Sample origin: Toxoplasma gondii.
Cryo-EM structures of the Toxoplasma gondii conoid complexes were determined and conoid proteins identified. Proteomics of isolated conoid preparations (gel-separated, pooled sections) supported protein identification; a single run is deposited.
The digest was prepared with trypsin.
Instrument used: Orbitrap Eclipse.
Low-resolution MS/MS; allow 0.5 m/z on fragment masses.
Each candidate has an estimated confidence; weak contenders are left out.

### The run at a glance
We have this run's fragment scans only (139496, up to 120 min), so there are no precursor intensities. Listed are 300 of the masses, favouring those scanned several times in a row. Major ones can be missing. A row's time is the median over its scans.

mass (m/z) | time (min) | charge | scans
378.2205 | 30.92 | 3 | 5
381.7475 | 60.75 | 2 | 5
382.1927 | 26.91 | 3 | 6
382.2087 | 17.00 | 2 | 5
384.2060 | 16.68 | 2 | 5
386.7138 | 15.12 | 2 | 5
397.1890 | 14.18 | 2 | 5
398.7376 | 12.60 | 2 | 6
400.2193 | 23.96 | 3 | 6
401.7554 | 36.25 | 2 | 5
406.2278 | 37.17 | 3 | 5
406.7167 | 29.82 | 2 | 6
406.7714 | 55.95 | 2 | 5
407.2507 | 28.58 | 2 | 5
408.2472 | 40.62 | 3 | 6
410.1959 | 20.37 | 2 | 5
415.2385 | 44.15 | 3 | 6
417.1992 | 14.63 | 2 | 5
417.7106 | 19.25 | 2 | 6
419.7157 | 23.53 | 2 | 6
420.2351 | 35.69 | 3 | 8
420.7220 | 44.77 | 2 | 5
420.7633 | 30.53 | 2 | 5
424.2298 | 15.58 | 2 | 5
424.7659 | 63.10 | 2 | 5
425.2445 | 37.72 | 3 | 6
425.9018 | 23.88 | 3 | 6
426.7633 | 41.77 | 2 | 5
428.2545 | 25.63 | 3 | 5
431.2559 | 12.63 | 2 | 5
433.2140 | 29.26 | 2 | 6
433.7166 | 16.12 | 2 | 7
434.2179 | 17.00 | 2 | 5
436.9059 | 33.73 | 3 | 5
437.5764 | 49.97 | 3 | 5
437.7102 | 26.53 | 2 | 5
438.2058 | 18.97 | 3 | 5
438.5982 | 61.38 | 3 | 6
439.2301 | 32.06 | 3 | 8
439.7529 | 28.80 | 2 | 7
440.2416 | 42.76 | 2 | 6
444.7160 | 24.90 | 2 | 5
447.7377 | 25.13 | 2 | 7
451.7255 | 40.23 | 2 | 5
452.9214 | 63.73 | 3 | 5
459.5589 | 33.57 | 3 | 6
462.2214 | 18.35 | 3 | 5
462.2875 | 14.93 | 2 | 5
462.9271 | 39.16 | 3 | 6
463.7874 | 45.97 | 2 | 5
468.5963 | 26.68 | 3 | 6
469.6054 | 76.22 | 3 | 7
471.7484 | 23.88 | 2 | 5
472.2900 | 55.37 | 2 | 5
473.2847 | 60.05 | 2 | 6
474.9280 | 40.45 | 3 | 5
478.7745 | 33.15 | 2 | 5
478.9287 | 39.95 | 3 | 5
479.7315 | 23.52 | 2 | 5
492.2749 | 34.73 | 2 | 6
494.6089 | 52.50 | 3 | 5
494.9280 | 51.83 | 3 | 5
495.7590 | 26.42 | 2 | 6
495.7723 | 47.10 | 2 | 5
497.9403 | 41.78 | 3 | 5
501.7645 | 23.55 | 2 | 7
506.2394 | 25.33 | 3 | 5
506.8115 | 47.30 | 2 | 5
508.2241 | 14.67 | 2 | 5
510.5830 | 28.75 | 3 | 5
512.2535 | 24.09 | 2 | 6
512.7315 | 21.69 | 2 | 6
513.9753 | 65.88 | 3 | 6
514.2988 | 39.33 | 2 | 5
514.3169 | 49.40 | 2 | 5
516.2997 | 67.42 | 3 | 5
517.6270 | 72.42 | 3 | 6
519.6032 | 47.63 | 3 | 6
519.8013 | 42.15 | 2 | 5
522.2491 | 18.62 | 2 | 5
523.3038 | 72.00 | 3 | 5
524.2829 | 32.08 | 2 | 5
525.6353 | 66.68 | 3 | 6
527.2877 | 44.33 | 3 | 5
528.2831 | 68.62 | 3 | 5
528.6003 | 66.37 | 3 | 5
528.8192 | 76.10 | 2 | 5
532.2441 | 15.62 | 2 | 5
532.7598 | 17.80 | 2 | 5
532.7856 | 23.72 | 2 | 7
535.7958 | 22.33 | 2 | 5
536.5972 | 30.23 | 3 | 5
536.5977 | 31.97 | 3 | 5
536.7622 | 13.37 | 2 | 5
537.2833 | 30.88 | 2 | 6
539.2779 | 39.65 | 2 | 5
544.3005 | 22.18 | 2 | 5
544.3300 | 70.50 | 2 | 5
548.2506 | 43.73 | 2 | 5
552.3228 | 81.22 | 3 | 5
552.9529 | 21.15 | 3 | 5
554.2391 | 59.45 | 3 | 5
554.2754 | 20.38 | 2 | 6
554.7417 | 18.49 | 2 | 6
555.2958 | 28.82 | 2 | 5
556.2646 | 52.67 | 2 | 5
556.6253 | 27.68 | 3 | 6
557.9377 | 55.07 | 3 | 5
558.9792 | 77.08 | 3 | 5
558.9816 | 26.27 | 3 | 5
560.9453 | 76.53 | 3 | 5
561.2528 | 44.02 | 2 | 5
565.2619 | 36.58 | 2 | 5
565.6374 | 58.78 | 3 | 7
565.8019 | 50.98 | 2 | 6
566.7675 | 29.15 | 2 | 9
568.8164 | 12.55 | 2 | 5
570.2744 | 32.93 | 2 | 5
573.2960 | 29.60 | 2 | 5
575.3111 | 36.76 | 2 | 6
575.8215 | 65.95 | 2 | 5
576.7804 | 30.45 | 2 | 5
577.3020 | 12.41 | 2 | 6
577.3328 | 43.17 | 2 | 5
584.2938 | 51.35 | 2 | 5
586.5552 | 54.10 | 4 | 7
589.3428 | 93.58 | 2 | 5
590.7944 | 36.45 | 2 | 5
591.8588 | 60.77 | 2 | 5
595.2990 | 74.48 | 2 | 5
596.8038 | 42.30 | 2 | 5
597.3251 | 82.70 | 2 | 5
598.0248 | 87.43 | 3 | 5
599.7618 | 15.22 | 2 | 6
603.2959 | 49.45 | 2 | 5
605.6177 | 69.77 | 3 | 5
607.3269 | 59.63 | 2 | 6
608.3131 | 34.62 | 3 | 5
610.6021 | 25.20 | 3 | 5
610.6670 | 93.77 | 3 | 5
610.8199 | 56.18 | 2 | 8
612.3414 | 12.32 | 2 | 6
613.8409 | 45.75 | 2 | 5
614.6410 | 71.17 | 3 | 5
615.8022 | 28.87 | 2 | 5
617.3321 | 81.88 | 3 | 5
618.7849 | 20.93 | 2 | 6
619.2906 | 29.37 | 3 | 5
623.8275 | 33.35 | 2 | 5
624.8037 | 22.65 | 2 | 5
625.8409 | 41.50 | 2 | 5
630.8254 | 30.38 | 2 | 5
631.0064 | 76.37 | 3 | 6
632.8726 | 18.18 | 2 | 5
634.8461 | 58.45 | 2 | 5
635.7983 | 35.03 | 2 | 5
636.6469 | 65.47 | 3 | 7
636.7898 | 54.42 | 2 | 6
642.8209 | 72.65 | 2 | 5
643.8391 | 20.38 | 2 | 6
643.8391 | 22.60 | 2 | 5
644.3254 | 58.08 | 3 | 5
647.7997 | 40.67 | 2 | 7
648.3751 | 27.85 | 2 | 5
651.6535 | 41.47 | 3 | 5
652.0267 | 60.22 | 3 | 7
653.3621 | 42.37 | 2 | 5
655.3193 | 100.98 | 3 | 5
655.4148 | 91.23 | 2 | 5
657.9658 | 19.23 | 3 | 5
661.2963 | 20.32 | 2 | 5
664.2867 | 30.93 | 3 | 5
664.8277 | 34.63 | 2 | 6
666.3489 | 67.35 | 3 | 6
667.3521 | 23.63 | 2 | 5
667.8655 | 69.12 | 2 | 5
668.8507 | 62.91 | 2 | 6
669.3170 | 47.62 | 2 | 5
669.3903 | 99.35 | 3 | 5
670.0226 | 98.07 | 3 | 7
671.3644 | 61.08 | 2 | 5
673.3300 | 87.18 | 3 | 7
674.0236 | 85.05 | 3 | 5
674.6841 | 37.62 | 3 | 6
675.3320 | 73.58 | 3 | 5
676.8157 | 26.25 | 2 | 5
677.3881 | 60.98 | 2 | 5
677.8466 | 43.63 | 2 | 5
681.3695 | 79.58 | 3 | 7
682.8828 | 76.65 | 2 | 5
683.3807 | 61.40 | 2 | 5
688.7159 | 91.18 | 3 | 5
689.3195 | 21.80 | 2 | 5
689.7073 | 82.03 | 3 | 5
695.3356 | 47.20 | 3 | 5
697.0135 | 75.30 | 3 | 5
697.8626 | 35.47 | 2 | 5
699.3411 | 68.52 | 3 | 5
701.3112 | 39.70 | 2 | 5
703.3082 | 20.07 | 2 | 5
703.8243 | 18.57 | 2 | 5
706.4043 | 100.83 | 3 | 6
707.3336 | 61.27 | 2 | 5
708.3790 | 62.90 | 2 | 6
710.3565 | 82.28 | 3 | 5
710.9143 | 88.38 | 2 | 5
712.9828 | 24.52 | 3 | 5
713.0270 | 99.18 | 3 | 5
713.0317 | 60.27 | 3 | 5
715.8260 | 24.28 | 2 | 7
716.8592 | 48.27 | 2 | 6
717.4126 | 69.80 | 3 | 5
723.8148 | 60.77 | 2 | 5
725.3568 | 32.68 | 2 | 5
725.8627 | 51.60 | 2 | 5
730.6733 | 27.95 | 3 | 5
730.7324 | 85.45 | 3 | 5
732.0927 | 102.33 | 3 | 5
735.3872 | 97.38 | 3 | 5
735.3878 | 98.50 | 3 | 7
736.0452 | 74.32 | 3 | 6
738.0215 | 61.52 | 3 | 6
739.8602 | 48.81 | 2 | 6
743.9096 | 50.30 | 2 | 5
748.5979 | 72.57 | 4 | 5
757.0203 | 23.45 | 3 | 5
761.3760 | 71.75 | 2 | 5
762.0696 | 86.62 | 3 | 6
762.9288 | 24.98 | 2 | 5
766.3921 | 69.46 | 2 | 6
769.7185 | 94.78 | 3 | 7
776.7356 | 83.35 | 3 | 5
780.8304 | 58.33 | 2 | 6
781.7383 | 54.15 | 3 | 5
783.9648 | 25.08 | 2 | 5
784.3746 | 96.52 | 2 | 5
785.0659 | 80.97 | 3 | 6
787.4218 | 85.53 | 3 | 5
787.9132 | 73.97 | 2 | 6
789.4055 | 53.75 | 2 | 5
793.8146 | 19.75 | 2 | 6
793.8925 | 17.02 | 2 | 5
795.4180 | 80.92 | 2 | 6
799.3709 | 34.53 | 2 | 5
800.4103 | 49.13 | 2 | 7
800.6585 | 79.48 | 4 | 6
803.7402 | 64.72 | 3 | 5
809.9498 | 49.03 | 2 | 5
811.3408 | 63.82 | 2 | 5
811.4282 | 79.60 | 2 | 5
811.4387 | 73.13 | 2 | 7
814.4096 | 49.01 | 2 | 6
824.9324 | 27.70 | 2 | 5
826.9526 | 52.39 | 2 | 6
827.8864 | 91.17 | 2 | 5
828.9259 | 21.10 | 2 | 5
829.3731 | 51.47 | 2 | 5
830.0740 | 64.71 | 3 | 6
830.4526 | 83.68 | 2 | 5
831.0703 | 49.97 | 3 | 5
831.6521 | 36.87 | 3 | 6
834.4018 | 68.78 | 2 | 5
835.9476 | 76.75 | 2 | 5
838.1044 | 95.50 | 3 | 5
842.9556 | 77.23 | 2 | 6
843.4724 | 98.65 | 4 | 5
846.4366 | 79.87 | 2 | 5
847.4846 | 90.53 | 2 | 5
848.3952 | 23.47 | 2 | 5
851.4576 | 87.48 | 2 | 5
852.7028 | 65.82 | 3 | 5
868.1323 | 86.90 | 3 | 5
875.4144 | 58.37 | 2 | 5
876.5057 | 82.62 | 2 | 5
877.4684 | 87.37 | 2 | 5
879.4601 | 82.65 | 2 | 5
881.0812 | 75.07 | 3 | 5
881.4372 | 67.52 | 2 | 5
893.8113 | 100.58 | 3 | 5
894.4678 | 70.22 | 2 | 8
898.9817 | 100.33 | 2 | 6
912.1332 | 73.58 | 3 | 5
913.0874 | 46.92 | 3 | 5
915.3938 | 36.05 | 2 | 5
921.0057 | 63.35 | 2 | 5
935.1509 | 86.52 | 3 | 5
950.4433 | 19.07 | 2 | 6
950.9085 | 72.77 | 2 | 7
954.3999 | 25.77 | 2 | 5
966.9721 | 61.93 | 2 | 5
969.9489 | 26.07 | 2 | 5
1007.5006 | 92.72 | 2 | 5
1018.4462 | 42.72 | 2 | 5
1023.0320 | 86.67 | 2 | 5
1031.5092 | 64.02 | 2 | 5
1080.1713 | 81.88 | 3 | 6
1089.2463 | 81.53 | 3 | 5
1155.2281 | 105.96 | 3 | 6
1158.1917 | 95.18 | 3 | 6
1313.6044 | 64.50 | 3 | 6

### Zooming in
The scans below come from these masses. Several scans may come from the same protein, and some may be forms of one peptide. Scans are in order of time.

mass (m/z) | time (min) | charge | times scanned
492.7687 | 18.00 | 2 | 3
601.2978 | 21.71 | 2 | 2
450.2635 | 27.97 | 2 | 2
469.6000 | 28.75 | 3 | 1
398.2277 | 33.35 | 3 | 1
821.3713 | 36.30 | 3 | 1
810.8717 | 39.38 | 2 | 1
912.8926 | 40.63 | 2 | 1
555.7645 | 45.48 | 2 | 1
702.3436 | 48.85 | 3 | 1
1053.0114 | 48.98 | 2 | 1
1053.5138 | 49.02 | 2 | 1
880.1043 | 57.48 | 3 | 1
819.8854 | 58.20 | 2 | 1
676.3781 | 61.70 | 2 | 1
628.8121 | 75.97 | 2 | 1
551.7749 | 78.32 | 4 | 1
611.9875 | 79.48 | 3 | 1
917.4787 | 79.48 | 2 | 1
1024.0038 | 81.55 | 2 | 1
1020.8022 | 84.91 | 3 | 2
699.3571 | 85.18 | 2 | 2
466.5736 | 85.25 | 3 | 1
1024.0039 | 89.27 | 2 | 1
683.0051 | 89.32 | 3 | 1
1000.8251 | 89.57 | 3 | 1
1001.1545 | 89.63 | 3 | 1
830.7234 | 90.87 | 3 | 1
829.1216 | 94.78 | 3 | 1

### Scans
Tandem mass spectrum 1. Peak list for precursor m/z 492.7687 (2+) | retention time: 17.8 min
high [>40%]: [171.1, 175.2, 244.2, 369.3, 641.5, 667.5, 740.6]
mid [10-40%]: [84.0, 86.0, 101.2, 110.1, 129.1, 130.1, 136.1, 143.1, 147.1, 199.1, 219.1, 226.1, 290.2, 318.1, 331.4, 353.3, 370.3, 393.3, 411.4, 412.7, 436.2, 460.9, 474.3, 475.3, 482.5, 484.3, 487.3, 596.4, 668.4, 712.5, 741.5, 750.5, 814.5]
Proposed sequence: VAM(ox)ANLPPR (0.99)
Source protein: Inner membrane complex protein 18 (TGME49_295360, A0A125YNR8)
Fragment assignments:
175.2  y1
369.3  y3
482.5  y4
596.4  y5
667.5  y6
814.5  y7
171.1  b2
318.1  b3
143.1  a2
290.2  a3
475.3  a5
86.0  Imm-L/I
370.3  y3 isotope
668.4  y6 isotope

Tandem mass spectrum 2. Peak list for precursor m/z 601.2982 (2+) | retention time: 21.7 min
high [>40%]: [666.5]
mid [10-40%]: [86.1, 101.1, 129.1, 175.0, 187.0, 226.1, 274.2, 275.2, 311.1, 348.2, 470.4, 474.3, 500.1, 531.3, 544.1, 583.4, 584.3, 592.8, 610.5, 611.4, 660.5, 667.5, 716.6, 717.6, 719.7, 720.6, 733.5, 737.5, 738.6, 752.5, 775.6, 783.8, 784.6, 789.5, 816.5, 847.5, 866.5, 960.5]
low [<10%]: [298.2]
Proposed sequence: TSM(ox)EAPVPTPR (0.99)
Source protein: Serine/threonine-protein phosphatase (TGME49_269460, S8G9D7)
Fragment assignments:
175.0  y1
470.4  y4
666.5  y6
737.5  y7
866.5  y8
667.5  y6 isotope
738.6  y7 isotope

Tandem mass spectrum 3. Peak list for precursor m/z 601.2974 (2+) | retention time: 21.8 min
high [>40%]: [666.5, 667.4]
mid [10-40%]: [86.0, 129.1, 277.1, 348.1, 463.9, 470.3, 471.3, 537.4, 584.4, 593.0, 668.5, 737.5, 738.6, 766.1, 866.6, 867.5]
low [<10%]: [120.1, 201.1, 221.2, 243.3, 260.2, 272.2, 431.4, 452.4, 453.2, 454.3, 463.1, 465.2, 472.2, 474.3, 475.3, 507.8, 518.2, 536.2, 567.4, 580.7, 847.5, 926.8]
The same precursor as scan 2 and at about the same time. Shared peaks include that scan's y4, y6, y7 and y8.
Proposed sequence: TSM(ox)EAPVPTPR (0.99)
Source protein: Serine/threonine-protein phosphatase (TGME49_269460, S8G9D7)
Fragment assignments:
272.2  y2
470.3  y4
666.5  y6
737.5  y7
866.6  y8
465.2  b4
536.2  b5
452.4  y4-H2O
518.2  b5-H2O
738.6  y7 isotope

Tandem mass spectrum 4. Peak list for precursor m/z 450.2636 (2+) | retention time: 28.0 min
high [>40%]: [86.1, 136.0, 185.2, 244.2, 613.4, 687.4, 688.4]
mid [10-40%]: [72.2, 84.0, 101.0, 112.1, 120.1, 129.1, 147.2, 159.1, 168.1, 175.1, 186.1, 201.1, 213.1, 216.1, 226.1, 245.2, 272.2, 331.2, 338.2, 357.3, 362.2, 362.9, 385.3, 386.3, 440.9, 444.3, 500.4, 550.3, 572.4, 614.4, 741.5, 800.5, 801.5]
Proposed sequence: VLDQLSPK (0.99)
Source protein: Serine/threonine-protein phosphatase (TGME49_269460, S8G9D7)
Fragment assignments:
147.2  y1
244.2  y2
331.2  y3
444.3  y4
572.4  y5
687.4  y6
800.5  y7
213.1  b2
129.1  y1-H2O
226.1  y2-H2O
185.2  a2
440.9  prec-H2O^2
86.1  Imm-L/I
688.4  y6 isotope
801.5  y7 isotope

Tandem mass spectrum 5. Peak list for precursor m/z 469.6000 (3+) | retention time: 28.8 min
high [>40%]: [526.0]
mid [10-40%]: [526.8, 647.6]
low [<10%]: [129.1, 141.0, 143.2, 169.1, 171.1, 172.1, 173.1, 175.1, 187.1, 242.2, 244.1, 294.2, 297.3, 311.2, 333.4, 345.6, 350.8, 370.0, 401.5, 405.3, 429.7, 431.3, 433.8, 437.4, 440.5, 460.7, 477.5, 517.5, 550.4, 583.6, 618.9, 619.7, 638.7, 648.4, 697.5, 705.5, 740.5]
Proposed sequence: LGADPGRPGQLVAR (0.99)
Source protein: Serine/threonine-protein phosphatase (TGME49_269460, S8G9D7)
Fragment assignments:
175.1  y1
173.1  y3^2
740.5  y7
477.5  y9^2
526.0  y10^2
583.6  y11^2
647.6  y13^2
171.1  b2
242.2  b3
143.2  a2

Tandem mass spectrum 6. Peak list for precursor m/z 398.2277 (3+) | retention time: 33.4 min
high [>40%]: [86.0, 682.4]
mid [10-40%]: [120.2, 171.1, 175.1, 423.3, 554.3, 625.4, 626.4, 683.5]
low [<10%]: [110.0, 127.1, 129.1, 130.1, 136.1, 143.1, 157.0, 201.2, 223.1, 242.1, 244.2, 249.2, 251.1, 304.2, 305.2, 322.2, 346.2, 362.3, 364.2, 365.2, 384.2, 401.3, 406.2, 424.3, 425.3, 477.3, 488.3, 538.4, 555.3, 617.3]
Proposed sequence: HILLVESPER (0.99)
Source protein: Serine/threonine-protein phosphatase (TGME49_269460, S8G9D7)
Fragment assignments:
175.1  y1
304.2  y2
401.3  y3
201.2  y3^2
488.3  y4
617.3  y5
251.1  b2
364.2  b3
477.3  b4
384.2  y3-NH3
346.2  b3-H2O
223.1  a2
86.0  Imm-L/I
110.0  Imm-H

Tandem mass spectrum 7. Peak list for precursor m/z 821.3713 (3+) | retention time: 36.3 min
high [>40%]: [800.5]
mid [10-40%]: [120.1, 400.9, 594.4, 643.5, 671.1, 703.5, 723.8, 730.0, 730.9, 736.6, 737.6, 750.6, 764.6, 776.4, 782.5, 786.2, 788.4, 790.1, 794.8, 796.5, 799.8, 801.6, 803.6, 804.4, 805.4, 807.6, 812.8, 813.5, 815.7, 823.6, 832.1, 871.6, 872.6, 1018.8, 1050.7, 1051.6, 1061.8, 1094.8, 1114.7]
Proposed sequence: FQSHGNM(ox)GDKTEGWAPNLGM(ox)PR (0.90)
Source protein: Inner membrane complex protein 18 (TGME49_295360, A0A125YNR8)
Fragment assignments:
703.5  y6
800.5  y7
871.6  y8
1114.7  y10
736.6  y13^2
794.8  y14^2
1050.7  y19^2
730.0  y20^3
796.5  b14^2
832.1  b15^2
782.5  y7-H2O
643.5  a6
400.9  y7^2 or b7-H2O^2
815.7  prec-H2O^3
120.1  Imm-F
801.6  y7 isotope
872.6  y8 isotope

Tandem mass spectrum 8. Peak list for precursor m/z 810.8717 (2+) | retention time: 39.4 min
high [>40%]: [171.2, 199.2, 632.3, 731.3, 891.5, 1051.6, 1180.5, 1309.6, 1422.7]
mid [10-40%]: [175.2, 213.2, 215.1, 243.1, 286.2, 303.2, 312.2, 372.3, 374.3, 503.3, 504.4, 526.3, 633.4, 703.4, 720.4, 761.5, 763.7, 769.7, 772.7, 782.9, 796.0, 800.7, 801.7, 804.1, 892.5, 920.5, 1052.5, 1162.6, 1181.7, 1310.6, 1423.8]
Proposed sequence: VVLEEC(cam)C(cam)VEEAQR (0.99)
Source protein: Serine/threonine-protein phosphatase (TGME49_269460, S8G9D7)
Fragment assignments:
175.2  y1
303.2  y2
374.3  y3
503.3  y4
632.3  y5
731.3  y6
891.5  y7
1051.6  y8
526.3  y8^2
1180.5  y9
1309.6  y10
1422.7  y11
761.5  y12^2
199.2  b2
312.2  b3
286.2  y2-NH3
1162.6  y9-H2O
171.2  a2
801.7  prec-H2O^2
633.4  y5 isotope
892.5  y7 isotope
1052.5  y8 isotope
1181.7  y9 isotope
1310.6  y10 isotope
1423.8  y11 isotope

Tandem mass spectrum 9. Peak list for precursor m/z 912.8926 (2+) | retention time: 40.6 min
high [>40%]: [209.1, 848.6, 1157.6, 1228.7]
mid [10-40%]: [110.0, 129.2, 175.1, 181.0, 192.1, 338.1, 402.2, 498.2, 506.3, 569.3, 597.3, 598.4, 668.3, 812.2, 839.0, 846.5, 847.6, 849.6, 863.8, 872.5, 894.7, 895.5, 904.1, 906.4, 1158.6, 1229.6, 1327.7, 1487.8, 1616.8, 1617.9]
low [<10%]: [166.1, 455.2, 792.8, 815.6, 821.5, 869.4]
Proposed sequence: AHEC(cam)VAPGYC(cam)YDLGGR (0.90)
Source protein: Serine/threonine-protein phosphatase (TGME49_269460, S8G9D7)
Fragment assignments:
175.1  y1
402.2  y4
1157.6  y10
1228.7  y11
1327.7  y12
1487.8  y13
1616.8  y14
209.1  b2
338.1  b3
498.2  b4
597.3  b5
668.3  b6
192.1  b2-NH3
181.0  a2
569.3  a5
904.1  prec-H2O^2
110.0  Imm-H
1158.6  y10 isotope
1229.6  y11 isotope
1617.9  y14 isotope

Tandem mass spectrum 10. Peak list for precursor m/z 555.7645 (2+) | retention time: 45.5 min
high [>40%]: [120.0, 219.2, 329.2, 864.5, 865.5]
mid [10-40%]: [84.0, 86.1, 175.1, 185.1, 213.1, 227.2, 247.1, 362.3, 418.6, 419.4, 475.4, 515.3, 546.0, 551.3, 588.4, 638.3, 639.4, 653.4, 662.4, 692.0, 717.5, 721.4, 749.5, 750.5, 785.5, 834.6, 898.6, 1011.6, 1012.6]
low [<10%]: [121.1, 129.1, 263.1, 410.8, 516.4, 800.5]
Proposed sequence: VFDSFADGPR (0.99)
Source protein: Serine/threonine-protein phosphatase (TGME49_269460, S8G9D7)
Fragment assignments:
175.1  y1
329.2  y3
515.3  y5
662.4  y6
749.5  y7
864.5  y8
1011.6  y9
362.3  b3
219.2  a2
120.0  Imm-F
516.4  y5 isotope
750.5  y7 isotope
865.5  y8 isotope
1012.6  y9 isotope

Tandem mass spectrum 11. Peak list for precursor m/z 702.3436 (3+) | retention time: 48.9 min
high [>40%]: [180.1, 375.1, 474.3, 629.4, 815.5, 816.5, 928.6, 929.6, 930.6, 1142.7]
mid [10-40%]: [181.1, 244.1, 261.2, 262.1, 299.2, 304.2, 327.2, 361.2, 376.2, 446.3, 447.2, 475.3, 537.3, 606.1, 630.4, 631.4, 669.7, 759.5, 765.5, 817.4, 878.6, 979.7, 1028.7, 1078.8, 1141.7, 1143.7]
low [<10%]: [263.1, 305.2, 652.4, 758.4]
Proposed sequence: HSWGANELPAGQQGSPLAER (0.50)
Source protein: Inner membrane complex protein 18 (TGME49_295360, A0A125YNR8), if the peptide is right
Fragment assignments:
304.2  y2
375.1  y3
606.1  y12^2
327.2  b6^2

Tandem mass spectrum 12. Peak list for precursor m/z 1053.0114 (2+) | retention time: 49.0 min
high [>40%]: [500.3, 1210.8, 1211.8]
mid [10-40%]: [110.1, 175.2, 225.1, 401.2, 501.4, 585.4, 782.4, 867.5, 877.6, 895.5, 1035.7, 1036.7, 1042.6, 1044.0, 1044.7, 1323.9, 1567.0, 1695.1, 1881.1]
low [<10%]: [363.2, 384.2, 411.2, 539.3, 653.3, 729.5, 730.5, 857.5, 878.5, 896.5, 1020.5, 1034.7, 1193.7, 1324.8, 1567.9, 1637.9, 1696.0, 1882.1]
Proposed sequence: HSWGANELPAGQQGSPLAER (0.99)
Source protein: Inner membrane complex protein 18 (TGME49_295360, A0A125YNR8)
Fragment assignments:
175.2  y1
585.4  y5
729.5  y7
857.5  y8
1042.6  y10
1210.8  y12
1323.9  y13
1567.0  y15
1637.9  y16
1695.1  y17
1881.1  y18
225.1  b2
411.2  b3
539.3  b5
653.3  b6
782.4  b7
895.5  b8
1193.7  y12-NH3
877.6  b8-H2O
867.5  a8
1044.0  prec-H2O^2
896.5  b8 isotope
1211.8  y12 isotope
1324.8  y13 isotope
1567.9  y15 isotope
1696.0  y17 isotope
1882.1  y18 isotope

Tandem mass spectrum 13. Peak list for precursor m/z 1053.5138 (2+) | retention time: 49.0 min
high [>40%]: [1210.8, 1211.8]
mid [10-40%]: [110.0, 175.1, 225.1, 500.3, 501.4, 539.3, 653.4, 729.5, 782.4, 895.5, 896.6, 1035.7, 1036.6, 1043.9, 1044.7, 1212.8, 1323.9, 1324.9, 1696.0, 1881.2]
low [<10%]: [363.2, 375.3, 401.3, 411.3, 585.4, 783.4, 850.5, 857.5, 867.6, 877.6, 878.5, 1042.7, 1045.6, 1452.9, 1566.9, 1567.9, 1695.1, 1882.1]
Proposed sequence: HSWGANELPAGQQGSPLAER with an M+1 precursor (0.99)
Source protein: Inner membrane complex protein 18 (TGME49_295360, A0A125YNR8)
Fragment assignments:
175.1  y1
375.3  y3
585.4  y5
729.5  y7
857.5  y8
1042.7  y10
1210.8  y12
1323.9  y13
1452.9  y14
1566.9  y15
1695.1  y17
1881.2  y18
225.1  b2
411.3  b3
539.3  b5
653.4  b6
782.4  b7
895.5  b8
877.6  b8-H2O
867.6  a8
1035.7  a10
1043.9  prec-H2O^2
783.4  b7 isotope
896.6  b8 isotope
1211.8  y12 isotope
1324.9  y13 isotope
1567.9  y15 isotope
1882.1  y18 isotope

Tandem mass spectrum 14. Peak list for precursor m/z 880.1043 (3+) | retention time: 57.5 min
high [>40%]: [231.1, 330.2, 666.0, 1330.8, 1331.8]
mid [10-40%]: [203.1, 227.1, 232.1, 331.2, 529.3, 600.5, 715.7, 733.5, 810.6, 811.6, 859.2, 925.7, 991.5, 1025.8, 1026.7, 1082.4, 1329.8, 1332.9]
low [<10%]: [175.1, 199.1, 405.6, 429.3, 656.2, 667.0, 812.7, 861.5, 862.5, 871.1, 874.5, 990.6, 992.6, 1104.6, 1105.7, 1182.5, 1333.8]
Proposed sequence: RPLDVC(cam)AIQM(ox)EGPETDPLAPERK (0.90)
Source protein: Serine/threonine-protein phosphatase (TGME49_269460, S8G9D7)
Fragment assignments:
529.3  y4
600.5  y5
810.6  y7
1329.8  b11
733.5  b13-H2O^2
925.7  y8 or b8
874.5  prec-H2O^3

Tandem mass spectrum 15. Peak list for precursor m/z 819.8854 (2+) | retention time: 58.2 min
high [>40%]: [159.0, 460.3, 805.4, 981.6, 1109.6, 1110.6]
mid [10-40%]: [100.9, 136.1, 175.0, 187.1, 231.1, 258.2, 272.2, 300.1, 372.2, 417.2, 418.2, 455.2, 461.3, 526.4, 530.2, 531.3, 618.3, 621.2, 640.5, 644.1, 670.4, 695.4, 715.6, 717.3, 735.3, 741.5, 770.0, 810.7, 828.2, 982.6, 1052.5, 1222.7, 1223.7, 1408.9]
Proposed sequence: TEWLGAYTGEAPSEK (0.99)
Source protein: Serine/threonine-protein phosphatase (TGME49_269460, S8G9D7)
Fragment assignments:
460.3  y4
531.3  y5
717.3  y7
981.6  y9
1052.5  y10
1109.6  y11
1222.7  y12
231.1  b2
417.2  b3
530.2  b4
258.2  y2-H2O
136.1  Imm-Y
159.0  Imm-W
418.2  b3 isotope
461.3  y4 isotope
982.6  y9 isotope
1110.6  y11 isotope
1223.7  y12 isotope

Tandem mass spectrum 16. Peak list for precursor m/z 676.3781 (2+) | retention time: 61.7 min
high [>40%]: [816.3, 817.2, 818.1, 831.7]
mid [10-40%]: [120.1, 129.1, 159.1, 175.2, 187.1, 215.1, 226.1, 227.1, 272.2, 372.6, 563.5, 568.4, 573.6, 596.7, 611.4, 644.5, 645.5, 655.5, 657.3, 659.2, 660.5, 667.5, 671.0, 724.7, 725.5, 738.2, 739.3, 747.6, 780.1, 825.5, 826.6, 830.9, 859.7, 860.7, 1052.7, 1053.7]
Proposed sequence: WIAGVSGLPPQAR (0.99)
Source protein: Serine/threonine-protein phosphatase (TGME49_269460, S8G9D7)
Fragment assignments:
175.2  y1
568.4  y5
825.5  y8
1052.7  y11
272.2  a2
667.5  prec-H2O^2
826.6  y8 isotope
1053.7  y11 isotope

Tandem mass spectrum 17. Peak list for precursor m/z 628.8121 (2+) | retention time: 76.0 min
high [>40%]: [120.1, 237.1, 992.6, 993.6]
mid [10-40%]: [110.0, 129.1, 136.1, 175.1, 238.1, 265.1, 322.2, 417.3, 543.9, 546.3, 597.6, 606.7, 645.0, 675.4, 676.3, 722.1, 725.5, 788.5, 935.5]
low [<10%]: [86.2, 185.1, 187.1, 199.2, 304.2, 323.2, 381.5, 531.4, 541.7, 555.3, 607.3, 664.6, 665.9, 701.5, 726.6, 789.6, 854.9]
Proposed sequence: TYGFLEELER (0.99)
Source protein: Serine/threonine-protein phosphatase (TGME49_269460, S8G9D7)
Fragment assignments:
175.1  y1
417.3  y3
546.3  y4
675.4  y5
788.5  y6
992.6  y8
265.1  b2
322.2  b3
237.1  a2
304.2  y2 or b3-H2O
935.5  y7 or b8-H2O
86.2  Imm-L/I
120.1  Imm-F
136.1  Imm-Y
676.3  y5 isotope
789.6  y6 isotope
993.6  y8 isotope

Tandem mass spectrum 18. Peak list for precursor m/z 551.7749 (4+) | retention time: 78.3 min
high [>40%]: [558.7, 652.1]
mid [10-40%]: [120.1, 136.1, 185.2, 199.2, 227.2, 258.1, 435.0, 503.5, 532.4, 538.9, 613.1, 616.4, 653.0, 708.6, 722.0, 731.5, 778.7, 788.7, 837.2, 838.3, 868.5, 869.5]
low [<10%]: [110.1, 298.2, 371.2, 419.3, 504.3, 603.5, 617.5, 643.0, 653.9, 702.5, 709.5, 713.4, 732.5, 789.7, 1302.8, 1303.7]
Proposed sequence: LLAAYPC(cam)LPEAHHDFFFR (0.99)
Source protein: Serine/threonine-protein phosphatase (TGME49_269460, S8G9D7)
Fragment assignments:
616.4  y4
731.5  y5
868.5  y6
503.5  y7^2
538.9  y8^2
603.5  y9^2
1302.8  y10
652.1  y10^2
708.6  y11^2
788.7  y12^2
837.2  y13^2
558.7  y13^3
227.2  b2
298.2  b3
185.2  b4^2
532.4  b5
713.4  y5-H2O
643.0  y10-H2O^2
199.2  a2
435.0  y6^2 or y10^3
110.1  Imm-H
120.1  Imm-F
136.1  Imm-Y
617.5  y4 isotope
732.5  y5 isotope
869.5  y6 isotope
1303.7  y10 isotope

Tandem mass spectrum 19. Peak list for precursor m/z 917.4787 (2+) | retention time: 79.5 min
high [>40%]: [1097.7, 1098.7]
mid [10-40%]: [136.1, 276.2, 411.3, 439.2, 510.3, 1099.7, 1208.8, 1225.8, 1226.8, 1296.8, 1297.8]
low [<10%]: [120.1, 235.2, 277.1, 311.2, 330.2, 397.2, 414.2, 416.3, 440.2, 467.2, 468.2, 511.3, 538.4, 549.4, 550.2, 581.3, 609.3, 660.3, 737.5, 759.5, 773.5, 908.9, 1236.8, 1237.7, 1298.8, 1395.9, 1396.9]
Proposed sequence: AGFYVAQPQLVEDLQR (0.99)
Source protein: Serine/threonine-protein phosphatase (TGME49_269460, S8G9D7)
Fragment assignments:
416.3  y3
660.3  y5
759.5  y6
1097.7  y9
549.4  y9^2
1225.8  y10
1296.8  y11
1395.9  y12
276.2  b3
439.2  b4
538.4  b5
609.3  b6
737.5  b7
1208.8  y10-NH3
411.3  a4
510.3  a5
581.3  a6
120.1  Imm-F
136.1  Imm-Y
440.2  b4 isotope
1098.7  y9 isotope
1226.8  y10 isotope
1297.8  y11 isotope

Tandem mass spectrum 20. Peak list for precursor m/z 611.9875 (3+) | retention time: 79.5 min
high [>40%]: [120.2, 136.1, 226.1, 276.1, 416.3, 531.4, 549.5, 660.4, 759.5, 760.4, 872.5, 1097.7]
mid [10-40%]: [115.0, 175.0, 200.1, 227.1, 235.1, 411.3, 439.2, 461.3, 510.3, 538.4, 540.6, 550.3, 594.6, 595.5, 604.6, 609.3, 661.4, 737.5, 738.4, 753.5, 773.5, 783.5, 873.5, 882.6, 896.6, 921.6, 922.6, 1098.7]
Same neutral mass as scan 19, at another charge and at about the same time. Recurring here: scan 19's b5, b6, b7, y3, y5, y6, y9 and y9^2.
Proposed sequence: AGFYVAQPQLVEDLQR (0.99)
Source protein: Serine/threonine-protein phosphatase (TGME49_269460, S8G9D7)
Fragment assignments:
175.0  y1
416.3  y3
531.4  y4
660.4  y5
759.5  y6
872.5  y7
1097.7  y9
549.5  y9^2
276.1  b3
439.2  b4
538.4  b5
609.3  b6
737.5  b7
540.6  y9-H2O^2
604.6  y10-H2O^2
411.3  a4
510.3  a5
120.2  Imm-F
136.1  Imm-Y
661.4  y5 isotope
760.4  y6 isotope
873.5  y7 isotope
1098.7  y9 isotope

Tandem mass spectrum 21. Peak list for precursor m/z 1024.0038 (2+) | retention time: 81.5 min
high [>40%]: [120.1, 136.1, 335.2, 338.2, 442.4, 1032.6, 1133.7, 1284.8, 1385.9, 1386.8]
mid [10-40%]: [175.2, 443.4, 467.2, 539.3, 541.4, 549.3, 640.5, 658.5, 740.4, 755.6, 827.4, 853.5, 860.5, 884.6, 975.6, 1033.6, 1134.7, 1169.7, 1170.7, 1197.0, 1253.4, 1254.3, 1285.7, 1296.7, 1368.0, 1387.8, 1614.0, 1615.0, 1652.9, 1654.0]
Proposed sequence: NGYVDITN(deam)GEVEDVVPLGR (0.95)
Source protein: Inner membrane complex protein 18 (TGME49_295360, A0A125YNR8)
Fragment assignments:
175.2  y1
442.4  y4
541.4  y5
640.5  y6
755.6  y7
884.6  y8
1169.7  y11
1284.8  y12
1385.9  y13
1614.0  y15
335.2  b3
549.3  b5
860.5  b8-H2O
136.1  Imm-Y
443.4  y4 isotope
1170.7  y11 isotope
1285.7  y12 isotope
1386.8  y13 isotope
1615.0  y15 isotope

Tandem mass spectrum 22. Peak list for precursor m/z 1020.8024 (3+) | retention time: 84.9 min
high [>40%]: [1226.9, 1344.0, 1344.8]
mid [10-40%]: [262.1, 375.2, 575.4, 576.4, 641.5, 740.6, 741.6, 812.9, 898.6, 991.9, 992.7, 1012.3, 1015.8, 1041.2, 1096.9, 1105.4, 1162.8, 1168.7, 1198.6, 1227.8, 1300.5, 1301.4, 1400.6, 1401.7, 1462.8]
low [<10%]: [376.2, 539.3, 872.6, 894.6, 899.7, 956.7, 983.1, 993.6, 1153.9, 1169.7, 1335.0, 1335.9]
Proposed sequence: M(ox)NISFGADQVWNSDSGARPSFSDVPFGR (0.90)
Source protein: Inner membrane complex protein 18 (TGME49_295360, A0A125YNR8)
Fragment assignments:
575.4  y5
1335.9  y12
740.6  y14^2
898.6  y17^2
991.9  y18^2
1041.2  y19^2
1105.4  y20^2
1162.8  y21^2
1226.9  y23^2
1300.5  y24^2
1344.0  y25^2
1400.6  y26^2
262.1  b2
375.2  b3
1462.8  y14-NH3
376.2  b3 isotope

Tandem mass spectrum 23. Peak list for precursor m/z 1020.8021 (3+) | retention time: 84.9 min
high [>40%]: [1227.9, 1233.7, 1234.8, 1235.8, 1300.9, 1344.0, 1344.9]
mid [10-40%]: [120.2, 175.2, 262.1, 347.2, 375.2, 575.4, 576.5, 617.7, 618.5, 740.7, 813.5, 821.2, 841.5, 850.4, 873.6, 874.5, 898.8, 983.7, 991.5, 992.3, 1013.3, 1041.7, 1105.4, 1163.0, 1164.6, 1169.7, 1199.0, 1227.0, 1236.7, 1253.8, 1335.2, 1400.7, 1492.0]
Same precursor as scan 22 and at about the same time. The peaks in common include that scan's b3, y5, y14^2, y18^2, y20^2, y21^2, y23^2 and y25^2.
Proposed sequence: M(ox)NISFGADQVWNSDSGARPSFSDVPFGR (0.90)
Source protein: Inner membrane complex protein 18 (TGME49_295360, A0A125YNR8)
Fragment assignments:
175.2  y1
575.4  y5
740.7  y14^2
841.5  y16^2
991.5  y18^2
1105.4  y20^2
1163.0  y21^2
1227.0  y23^2
1344.0  y25^2
262.1  b2
375.2  b3
1234.8  b23-H2O^2
347.2  a3
898.8  y17^2 or b17^2
120.2  Imm-F
576.5  y5 isotope

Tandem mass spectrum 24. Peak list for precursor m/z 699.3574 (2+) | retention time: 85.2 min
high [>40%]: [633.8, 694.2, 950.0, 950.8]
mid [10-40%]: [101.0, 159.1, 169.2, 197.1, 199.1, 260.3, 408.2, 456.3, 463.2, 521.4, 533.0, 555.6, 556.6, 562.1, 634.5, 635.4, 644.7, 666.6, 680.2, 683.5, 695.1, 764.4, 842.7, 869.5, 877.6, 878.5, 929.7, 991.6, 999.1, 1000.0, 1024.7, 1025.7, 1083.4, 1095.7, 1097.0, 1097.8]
Proposed sequence: SSQAFIEAFLER (0.90)
Source protein: Serine/threonine-protein phosphatase (TGME49_269460, S8G9D7)
Fragment assignments:
764.4  y6
877.6  y7
1024.7  y8
1095.7  y9
521.4  b5
634.5  b6
878.5  y7 isotope
1025.7  y8 isotope

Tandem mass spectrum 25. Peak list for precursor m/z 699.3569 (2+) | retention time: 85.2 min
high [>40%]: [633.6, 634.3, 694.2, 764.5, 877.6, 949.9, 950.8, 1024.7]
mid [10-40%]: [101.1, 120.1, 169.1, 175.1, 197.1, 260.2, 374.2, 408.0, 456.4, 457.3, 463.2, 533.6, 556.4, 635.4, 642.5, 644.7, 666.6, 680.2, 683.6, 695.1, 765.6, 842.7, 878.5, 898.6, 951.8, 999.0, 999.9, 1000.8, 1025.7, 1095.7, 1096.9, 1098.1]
Same precursor as scan 24 and at about the same time. Recurring here: that scan's b6, y6, y7, y8 and y9.
Proposed sequence: SSQAFIEAFLER (0.99)
Source protein: Serine/threonine-protein phosphatase (TGME49_269460, S8G9D7)
Fragment assignments:
635.4  y5
764.5  y6
877.6  y7
1024.7  y8
1095.7  y9
374.2  b4
634.3  b6
175.1  b2 or y1
120.1  Imm-F
765.6  y6 isotope
1025.7  y8 isotope

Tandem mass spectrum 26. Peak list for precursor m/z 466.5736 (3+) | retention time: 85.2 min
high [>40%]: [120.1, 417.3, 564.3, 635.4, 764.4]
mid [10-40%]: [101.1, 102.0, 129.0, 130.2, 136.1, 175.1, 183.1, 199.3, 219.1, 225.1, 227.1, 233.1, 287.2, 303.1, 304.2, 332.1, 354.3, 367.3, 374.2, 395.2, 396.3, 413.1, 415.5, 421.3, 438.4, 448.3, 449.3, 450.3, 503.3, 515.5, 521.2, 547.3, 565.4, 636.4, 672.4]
The same neutral mass as scan 25, at another charge and at about the same time. The peaks in common include that scan's b4, y5 and y6.
Proposed sequence: SSQAFIEAFLER (0.99)
Source protein: Serine/threonine-protein phosphatase (TGME49_269460, S8G9D7)
Fragment assignments:
304.2  y2
417.3  y3
564.3  y4
635.4  y5
764.4  y6
303.1  b3
374.2  b4
521.2  b5
287.2  y2-NH3
547.3  y4-NH3
503.3  b5-H2O
175.1  b2 or y1
120.1  Imm-F
565.4  y4 isotope
636.4  y5 isotope

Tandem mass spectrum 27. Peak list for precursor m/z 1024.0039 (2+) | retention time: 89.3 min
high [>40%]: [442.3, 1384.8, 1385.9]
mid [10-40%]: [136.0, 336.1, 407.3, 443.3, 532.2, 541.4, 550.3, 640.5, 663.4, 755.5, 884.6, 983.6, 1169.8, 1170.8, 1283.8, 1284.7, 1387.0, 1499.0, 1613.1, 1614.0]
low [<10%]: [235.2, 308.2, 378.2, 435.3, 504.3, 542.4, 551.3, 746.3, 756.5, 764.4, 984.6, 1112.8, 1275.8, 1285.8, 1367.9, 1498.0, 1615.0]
Same precursor as scan 21, but 8 min later. A modification may sit on another residue here, which would move the fragments between the two sites. Recurring here: that scan's y4, y5, y6, y7, y8 and y11.
Proposed sequence: N(deam)GYVDITNGEVEDVVPLGR (0.95)
Source protein: Inner membrane complex protein 18 (TGME49_295360, A0A125YNR8)
Fragment assignments:
442.3  y4
541.4  y5
640.5  y6
755.5  y7
884.6  y8
983.6  y9
1112.8  y10
1169.8  y11
1283.8  y12
1384.8  y13
1498.0  y14
1613.1  y15
336.1  b3
435.3  b4
550.3  b5
663.4  b6
764.4  b7
1367.9  y13-NH3
532.2  b5-H2O
746.3  b7-H2O
1275.8  b12-NH3
308.2  a3
407.3  a4
136.0  Imm-Y
443.3  y4 isotope
542.4  y5 isotope
551.3  b5 isotope
984.6  y9 isotope
1170.8  y11 isotope

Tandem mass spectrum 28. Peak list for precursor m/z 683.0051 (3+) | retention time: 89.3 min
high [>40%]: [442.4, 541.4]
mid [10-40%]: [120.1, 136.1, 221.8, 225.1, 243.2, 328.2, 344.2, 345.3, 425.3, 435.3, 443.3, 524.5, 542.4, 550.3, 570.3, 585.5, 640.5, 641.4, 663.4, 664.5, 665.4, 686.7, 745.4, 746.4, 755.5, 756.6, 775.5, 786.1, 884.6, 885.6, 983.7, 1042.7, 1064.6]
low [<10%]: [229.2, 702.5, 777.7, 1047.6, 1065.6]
The same neutral mass as scan 27, at another charge and at about the same time. Shared peaks include scan 27's b5, b6, y4, y5, y6, y7, y8 and y9.
Proposed sequence: N(deam)GYVDITNGEVEDVVPLGR (0.95)
Source protein: Inner membrane complex protein 18 (TGME49_295360, A0A125YNR8)
Fragment assignments:
345.3  y3
442.4  y4
221.8  y4^2
541.4  y5
640.5  y6
755.5  y7
884.6  y8
983.7  y9
585.5  y11^2
435.3  b4
550.3  b5
663.4  b6
1064.6  b10
328.2  y3-NH3
425.3  y4-NH3
746.4  b7-H2O
136.1  Imm-Y
443.3  y4 isotope
542.4  y5 isotope
641.4  y6 isotope
756.6  y7 isotope
885.6  y8 isotope
1065.6  b10 isotope

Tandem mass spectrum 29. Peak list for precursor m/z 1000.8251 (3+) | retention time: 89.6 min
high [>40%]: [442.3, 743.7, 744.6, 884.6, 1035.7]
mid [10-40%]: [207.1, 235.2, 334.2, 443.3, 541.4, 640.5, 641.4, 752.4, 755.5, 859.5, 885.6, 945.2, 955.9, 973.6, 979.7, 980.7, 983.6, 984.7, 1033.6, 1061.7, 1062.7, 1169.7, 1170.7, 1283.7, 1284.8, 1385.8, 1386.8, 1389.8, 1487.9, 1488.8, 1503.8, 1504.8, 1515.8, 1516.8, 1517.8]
Compared with scan 28, this peptide measures about 953.46 Da heavier. Shared peaks include that scan's y4, y5, y6, y7, y8 and y9. Moved by the same mass: that scan's b5 to 1503.8 (b13 here).
Proposed sequence: SFVFSEEKN(deam)GYVDITNGEVEDVVPLGR (0.65); alternatively SFVFSEEKNGYVDITN(deam)GEVEDVVPLGR (0.05); alternatively SFVFSEEKNGYVDITNGEVEDVVPLGR with an M+1 precursor (0.05)
Source protein: Inner membrane complex protein 18 (TGME49_295360, A0A125YNR8), if the peptide is right
Fragment assignments (first sequence):
442.3  y4
541.4  y5
640.5  y6
755.5  y7
884.6  y8
983.6  y9
1169.7  y11
1283.7  y12
235.2  b2
334.2  b3
1503.8  b13
752.4  b13^2
859.5  b15^2
945.2  b17^2
743.7  b13-H2O^2
207.1  a2
443.3  y4 isotope
641.4  y6 isotope
885.6  y8 isotope
984.7  y9 isotope
1504.8  b13 isotope

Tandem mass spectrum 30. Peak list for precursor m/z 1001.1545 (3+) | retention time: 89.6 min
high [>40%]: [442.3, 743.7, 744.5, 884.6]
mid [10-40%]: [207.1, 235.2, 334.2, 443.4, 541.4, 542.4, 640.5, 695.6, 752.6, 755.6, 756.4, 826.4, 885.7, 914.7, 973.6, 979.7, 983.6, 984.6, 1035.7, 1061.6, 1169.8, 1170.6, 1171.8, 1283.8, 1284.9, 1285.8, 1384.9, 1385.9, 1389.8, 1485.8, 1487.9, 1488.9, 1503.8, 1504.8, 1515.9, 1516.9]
Proposed sequence: SFVFSEEKN(deam)GYVDITNGEVEDVVPLGR with an M+1 precursor (0.80); alternatively SFVFSEEKNGYVDITN(deam)GEVEDVVPLGR with an M+1 precursor (0.10)
Source protein: Inner membrane complex protein 18 (TGME49_295360, A0A125YNR8)
Fragment assignments (first sequence):
442.3  y4
541.4  y5
640.5  y6
755.6  y7
884.6  y8
983.6  y9
1169.8  y11
1283.8  y12
1384.9  y13
235.2  b2
334.2  b3
826.4  b7
1503.8  b13
752.6  b13^2
743.7  b13-H2O^2
443.4  y4 isotope
542.4  y5 isotope
885.7  y8 isotope
984.6  y9 isotope
1504.8  b13 isotope

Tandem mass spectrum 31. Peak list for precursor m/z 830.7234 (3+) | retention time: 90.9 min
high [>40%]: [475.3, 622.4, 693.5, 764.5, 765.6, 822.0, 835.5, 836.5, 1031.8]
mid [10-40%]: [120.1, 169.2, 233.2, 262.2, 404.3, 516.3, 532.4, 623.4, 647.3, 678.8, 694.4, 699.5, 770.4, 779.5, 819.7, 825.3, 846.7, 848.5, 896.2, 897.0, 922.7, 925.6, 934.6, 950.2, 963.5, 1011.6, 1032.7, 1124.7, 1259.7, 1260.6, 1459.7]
Proposed sequence: SLPAQGSTWGDEDDPVAAAFAAASR (0.90)
Source protein: Serine/threonine-protein phosphatase (TGME49_269460, S8G9D7)
Fragment assignments:
262.2  y2
404.3  y4
475.3  y5
622.4  y6
693.5  y7
764.5  y8
835.5  y9
934.6  y10
1031.8  y11
516.3  y11^2
925.6  y18^2
1459.7  b14
819.7  b16-H2O^2
120.1  Imm-F
694.4  y7 isotope
765.6  y8 isotope
1032.7  y11 isotope

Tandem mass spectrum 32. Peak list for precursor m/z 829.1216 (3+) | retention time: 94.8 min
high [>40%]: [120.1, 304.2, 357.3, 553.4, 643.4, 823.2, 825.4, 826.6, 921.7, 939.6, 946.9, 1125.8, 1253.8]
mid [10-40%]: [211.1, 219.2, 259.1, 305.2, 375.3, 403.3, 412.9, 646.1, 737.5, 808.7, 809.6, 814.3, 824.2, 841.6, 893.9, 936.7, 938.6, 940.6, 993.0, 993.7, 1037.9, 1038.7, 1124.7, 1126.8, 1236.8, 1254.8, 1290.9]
Proposed sequence: C(cam)SPQGLPTPLGSPSGLQAALPVPLK (0.90)
Source protein: Serine/threonine-protein phosphatase (TGME49_269460, S8G9D7)
Fragment assignments:
357.3  y3
553.4  y5
737.5  y7
808.7  y8
936.7  y9
1290.9  y13
646.1  y13^2
643.4  b6
841.6  b8
938.6  b9
814.3  y17-H2O^2
809.6  y8 isotope

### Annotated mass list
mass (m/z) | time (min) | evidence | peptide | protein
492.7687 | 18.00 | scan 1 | VAM(ox)ANLPPR | Inner membrane complex protein 18 (A0A125YNR8)
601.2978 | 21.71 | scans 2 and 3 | TSM(ox)EAPVPTPR | Serine/threonine-protein phosphatase (S8G9D7)
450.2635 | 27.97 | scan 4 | VLDQLSPK | Serine/threonine-protein phosphatase (S8G9D7)
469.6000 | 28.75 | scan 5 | LGADPGRPGQLVAR | Serine/threonine-protein phosphatase (S8G9D7)
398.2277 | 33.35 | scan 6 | HILLVESPER | Serine/threonine-protein phosphatase (S8G9D7)
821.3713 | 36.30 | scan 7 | FQSHGNM(ox)GDKTEGWAPNLGM(ox)PR | Inner membrane complex protein 18 (A0A125YNR8)
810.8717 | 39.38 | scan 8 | VVLEEC(cam)C(cam)VEEAQR | Serine/threonine-protein phosphatase (S8G9D7)
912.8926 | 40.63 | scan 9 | AHEC(cam)VAPGYC(cam)YDLGGR | Serine/threonine-protein phosphatase (S8G9D7)
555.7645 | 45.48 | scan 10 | VFDSFADGPR | Serine/threonine-protein phosphatase (S8G9D7)
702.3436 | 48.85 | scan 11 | HSWGANELPAGQQGSPLAER (uncertain) | Inner membrane complex protein 18 (A0A125YNR8), if the peptide is right
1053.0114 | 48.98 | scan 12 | HSWGANELPAGQQGSPLAER | Inner membrane complex protein 18 (A0A125YNR8)
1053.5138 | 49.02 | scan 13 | HSWGANELPAGQQGSPLAER with an M+1 precursor | Inner membrane complex protein 18 (A0A125YNR8)
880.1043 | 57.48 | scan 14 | RPLDVC(cam)AIQM(ox)EGPETDPLAPERK | Serine/threonine-protein phosphatase (S8G9D7)
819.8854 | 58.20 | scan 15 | TEWLGAYTGEAPSEK | Serine/threonine-protein phosphatase (S8G9D7)
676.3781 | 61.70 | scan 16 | WIAGVSGLPPQAR | Serine/threonine-protein phosphatase (S8G9D7)
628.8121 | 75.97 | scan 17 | TYGFLEELER | Serine/threonine-protein phosphatase (S8G9D7)
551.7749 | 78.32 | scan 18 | LLAAYPC(cam)LPEAHHDFFFR | Serine/threonine-protein phosphatase (S8G9D7)
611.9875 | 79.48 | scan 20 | AGFYVAQPQLVEDLQR | Serine/threonine-protein phosphatase (S8G9D7)
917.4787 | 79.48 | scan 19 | AGFYVAQPQLVEDLQR | Serine/threonine-protein phosphatase (S8G9D7)
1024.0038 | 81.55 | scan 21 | NGYVDITN(deam)GEVEDVVPLGR | Inner membrane complex protein 18 (A0A125YNR8)
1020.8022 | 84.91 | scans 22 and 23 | M(ox)NISFGADQVWNSDSGARPSFSDVPFGR | Inner membrane complex protein 18 (A0A125YNR8)
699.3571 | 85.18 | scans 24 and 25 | SSQAFIEAFLER | Serine/threonine-protein phosphatase (S8G9D7)
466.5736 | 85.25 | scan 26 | SSQAFIEAFLER | Serine/threonine-protein phosphatase (S8G9D7)
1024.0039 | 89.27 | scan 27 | N(deam)GYVDITNGEVEDVVPLGR | Inner membrane complex protein 18 (A0A125YNR8)
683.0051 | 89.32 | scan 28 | N(deam)GYVDITNGEVEDVVPLGR | Inner membrane complex protein 18 (A0A125YNR8)
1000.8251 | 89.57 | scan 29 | SFVFSEEKN(deam)GYVDITNGEVEDVVPLGR (uncertain) | Inner membrane complex protein 18 (A0A125YNR8), if the peptide is right
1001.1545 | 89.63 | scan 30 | SFVFSEEKN(deam)GYVDITNGEVEDVVPLGR with an M+1 precursor (uncertain) | Inner membrane complex protein 18 (A0A125YNR8)
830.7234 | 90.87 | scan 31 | SLPAQGSTWGDEDDPVAAAFAAASR | Serine/threonine-protein phosphatase (S8G9D7)
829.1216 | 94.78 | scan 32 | C(cam)SPQGLPTPLGSPSGLQAALPVPLK | Serine/threonine-protein phosphatase (S8G9D7)

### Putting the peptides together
- Scans 1, 7, 12, 13, 21, 22, 23, 27, 28 and 30: 6 peptides of Inner membrane complex protein 18 (TGME49_295360, A0A125YNR8). These scans cover residues 10-29, 131-158, 161-187 and 218-248 of its 268 residues. Scans 11 and 29 may belong here too.
- Scans 2, 3, 4, 5, 6, 8, 9, 10, 14, 15, 16, 17, 18, 19, 20, 24, 25, 26, 31 and 32: 16 peptides of Serine/threonine-protein phosphatase (TGME49_269460, S8G9D7). These scans cover residues 881-893, 897-906, 915-932, 949-964, 1156-1170, 1361-1370, 1424-1446, 1479-1490, 1499-1514, 1557-1604, 1781-1791, 1826-1839, 1982-1989 and 2026-2050 of its 2066 residues.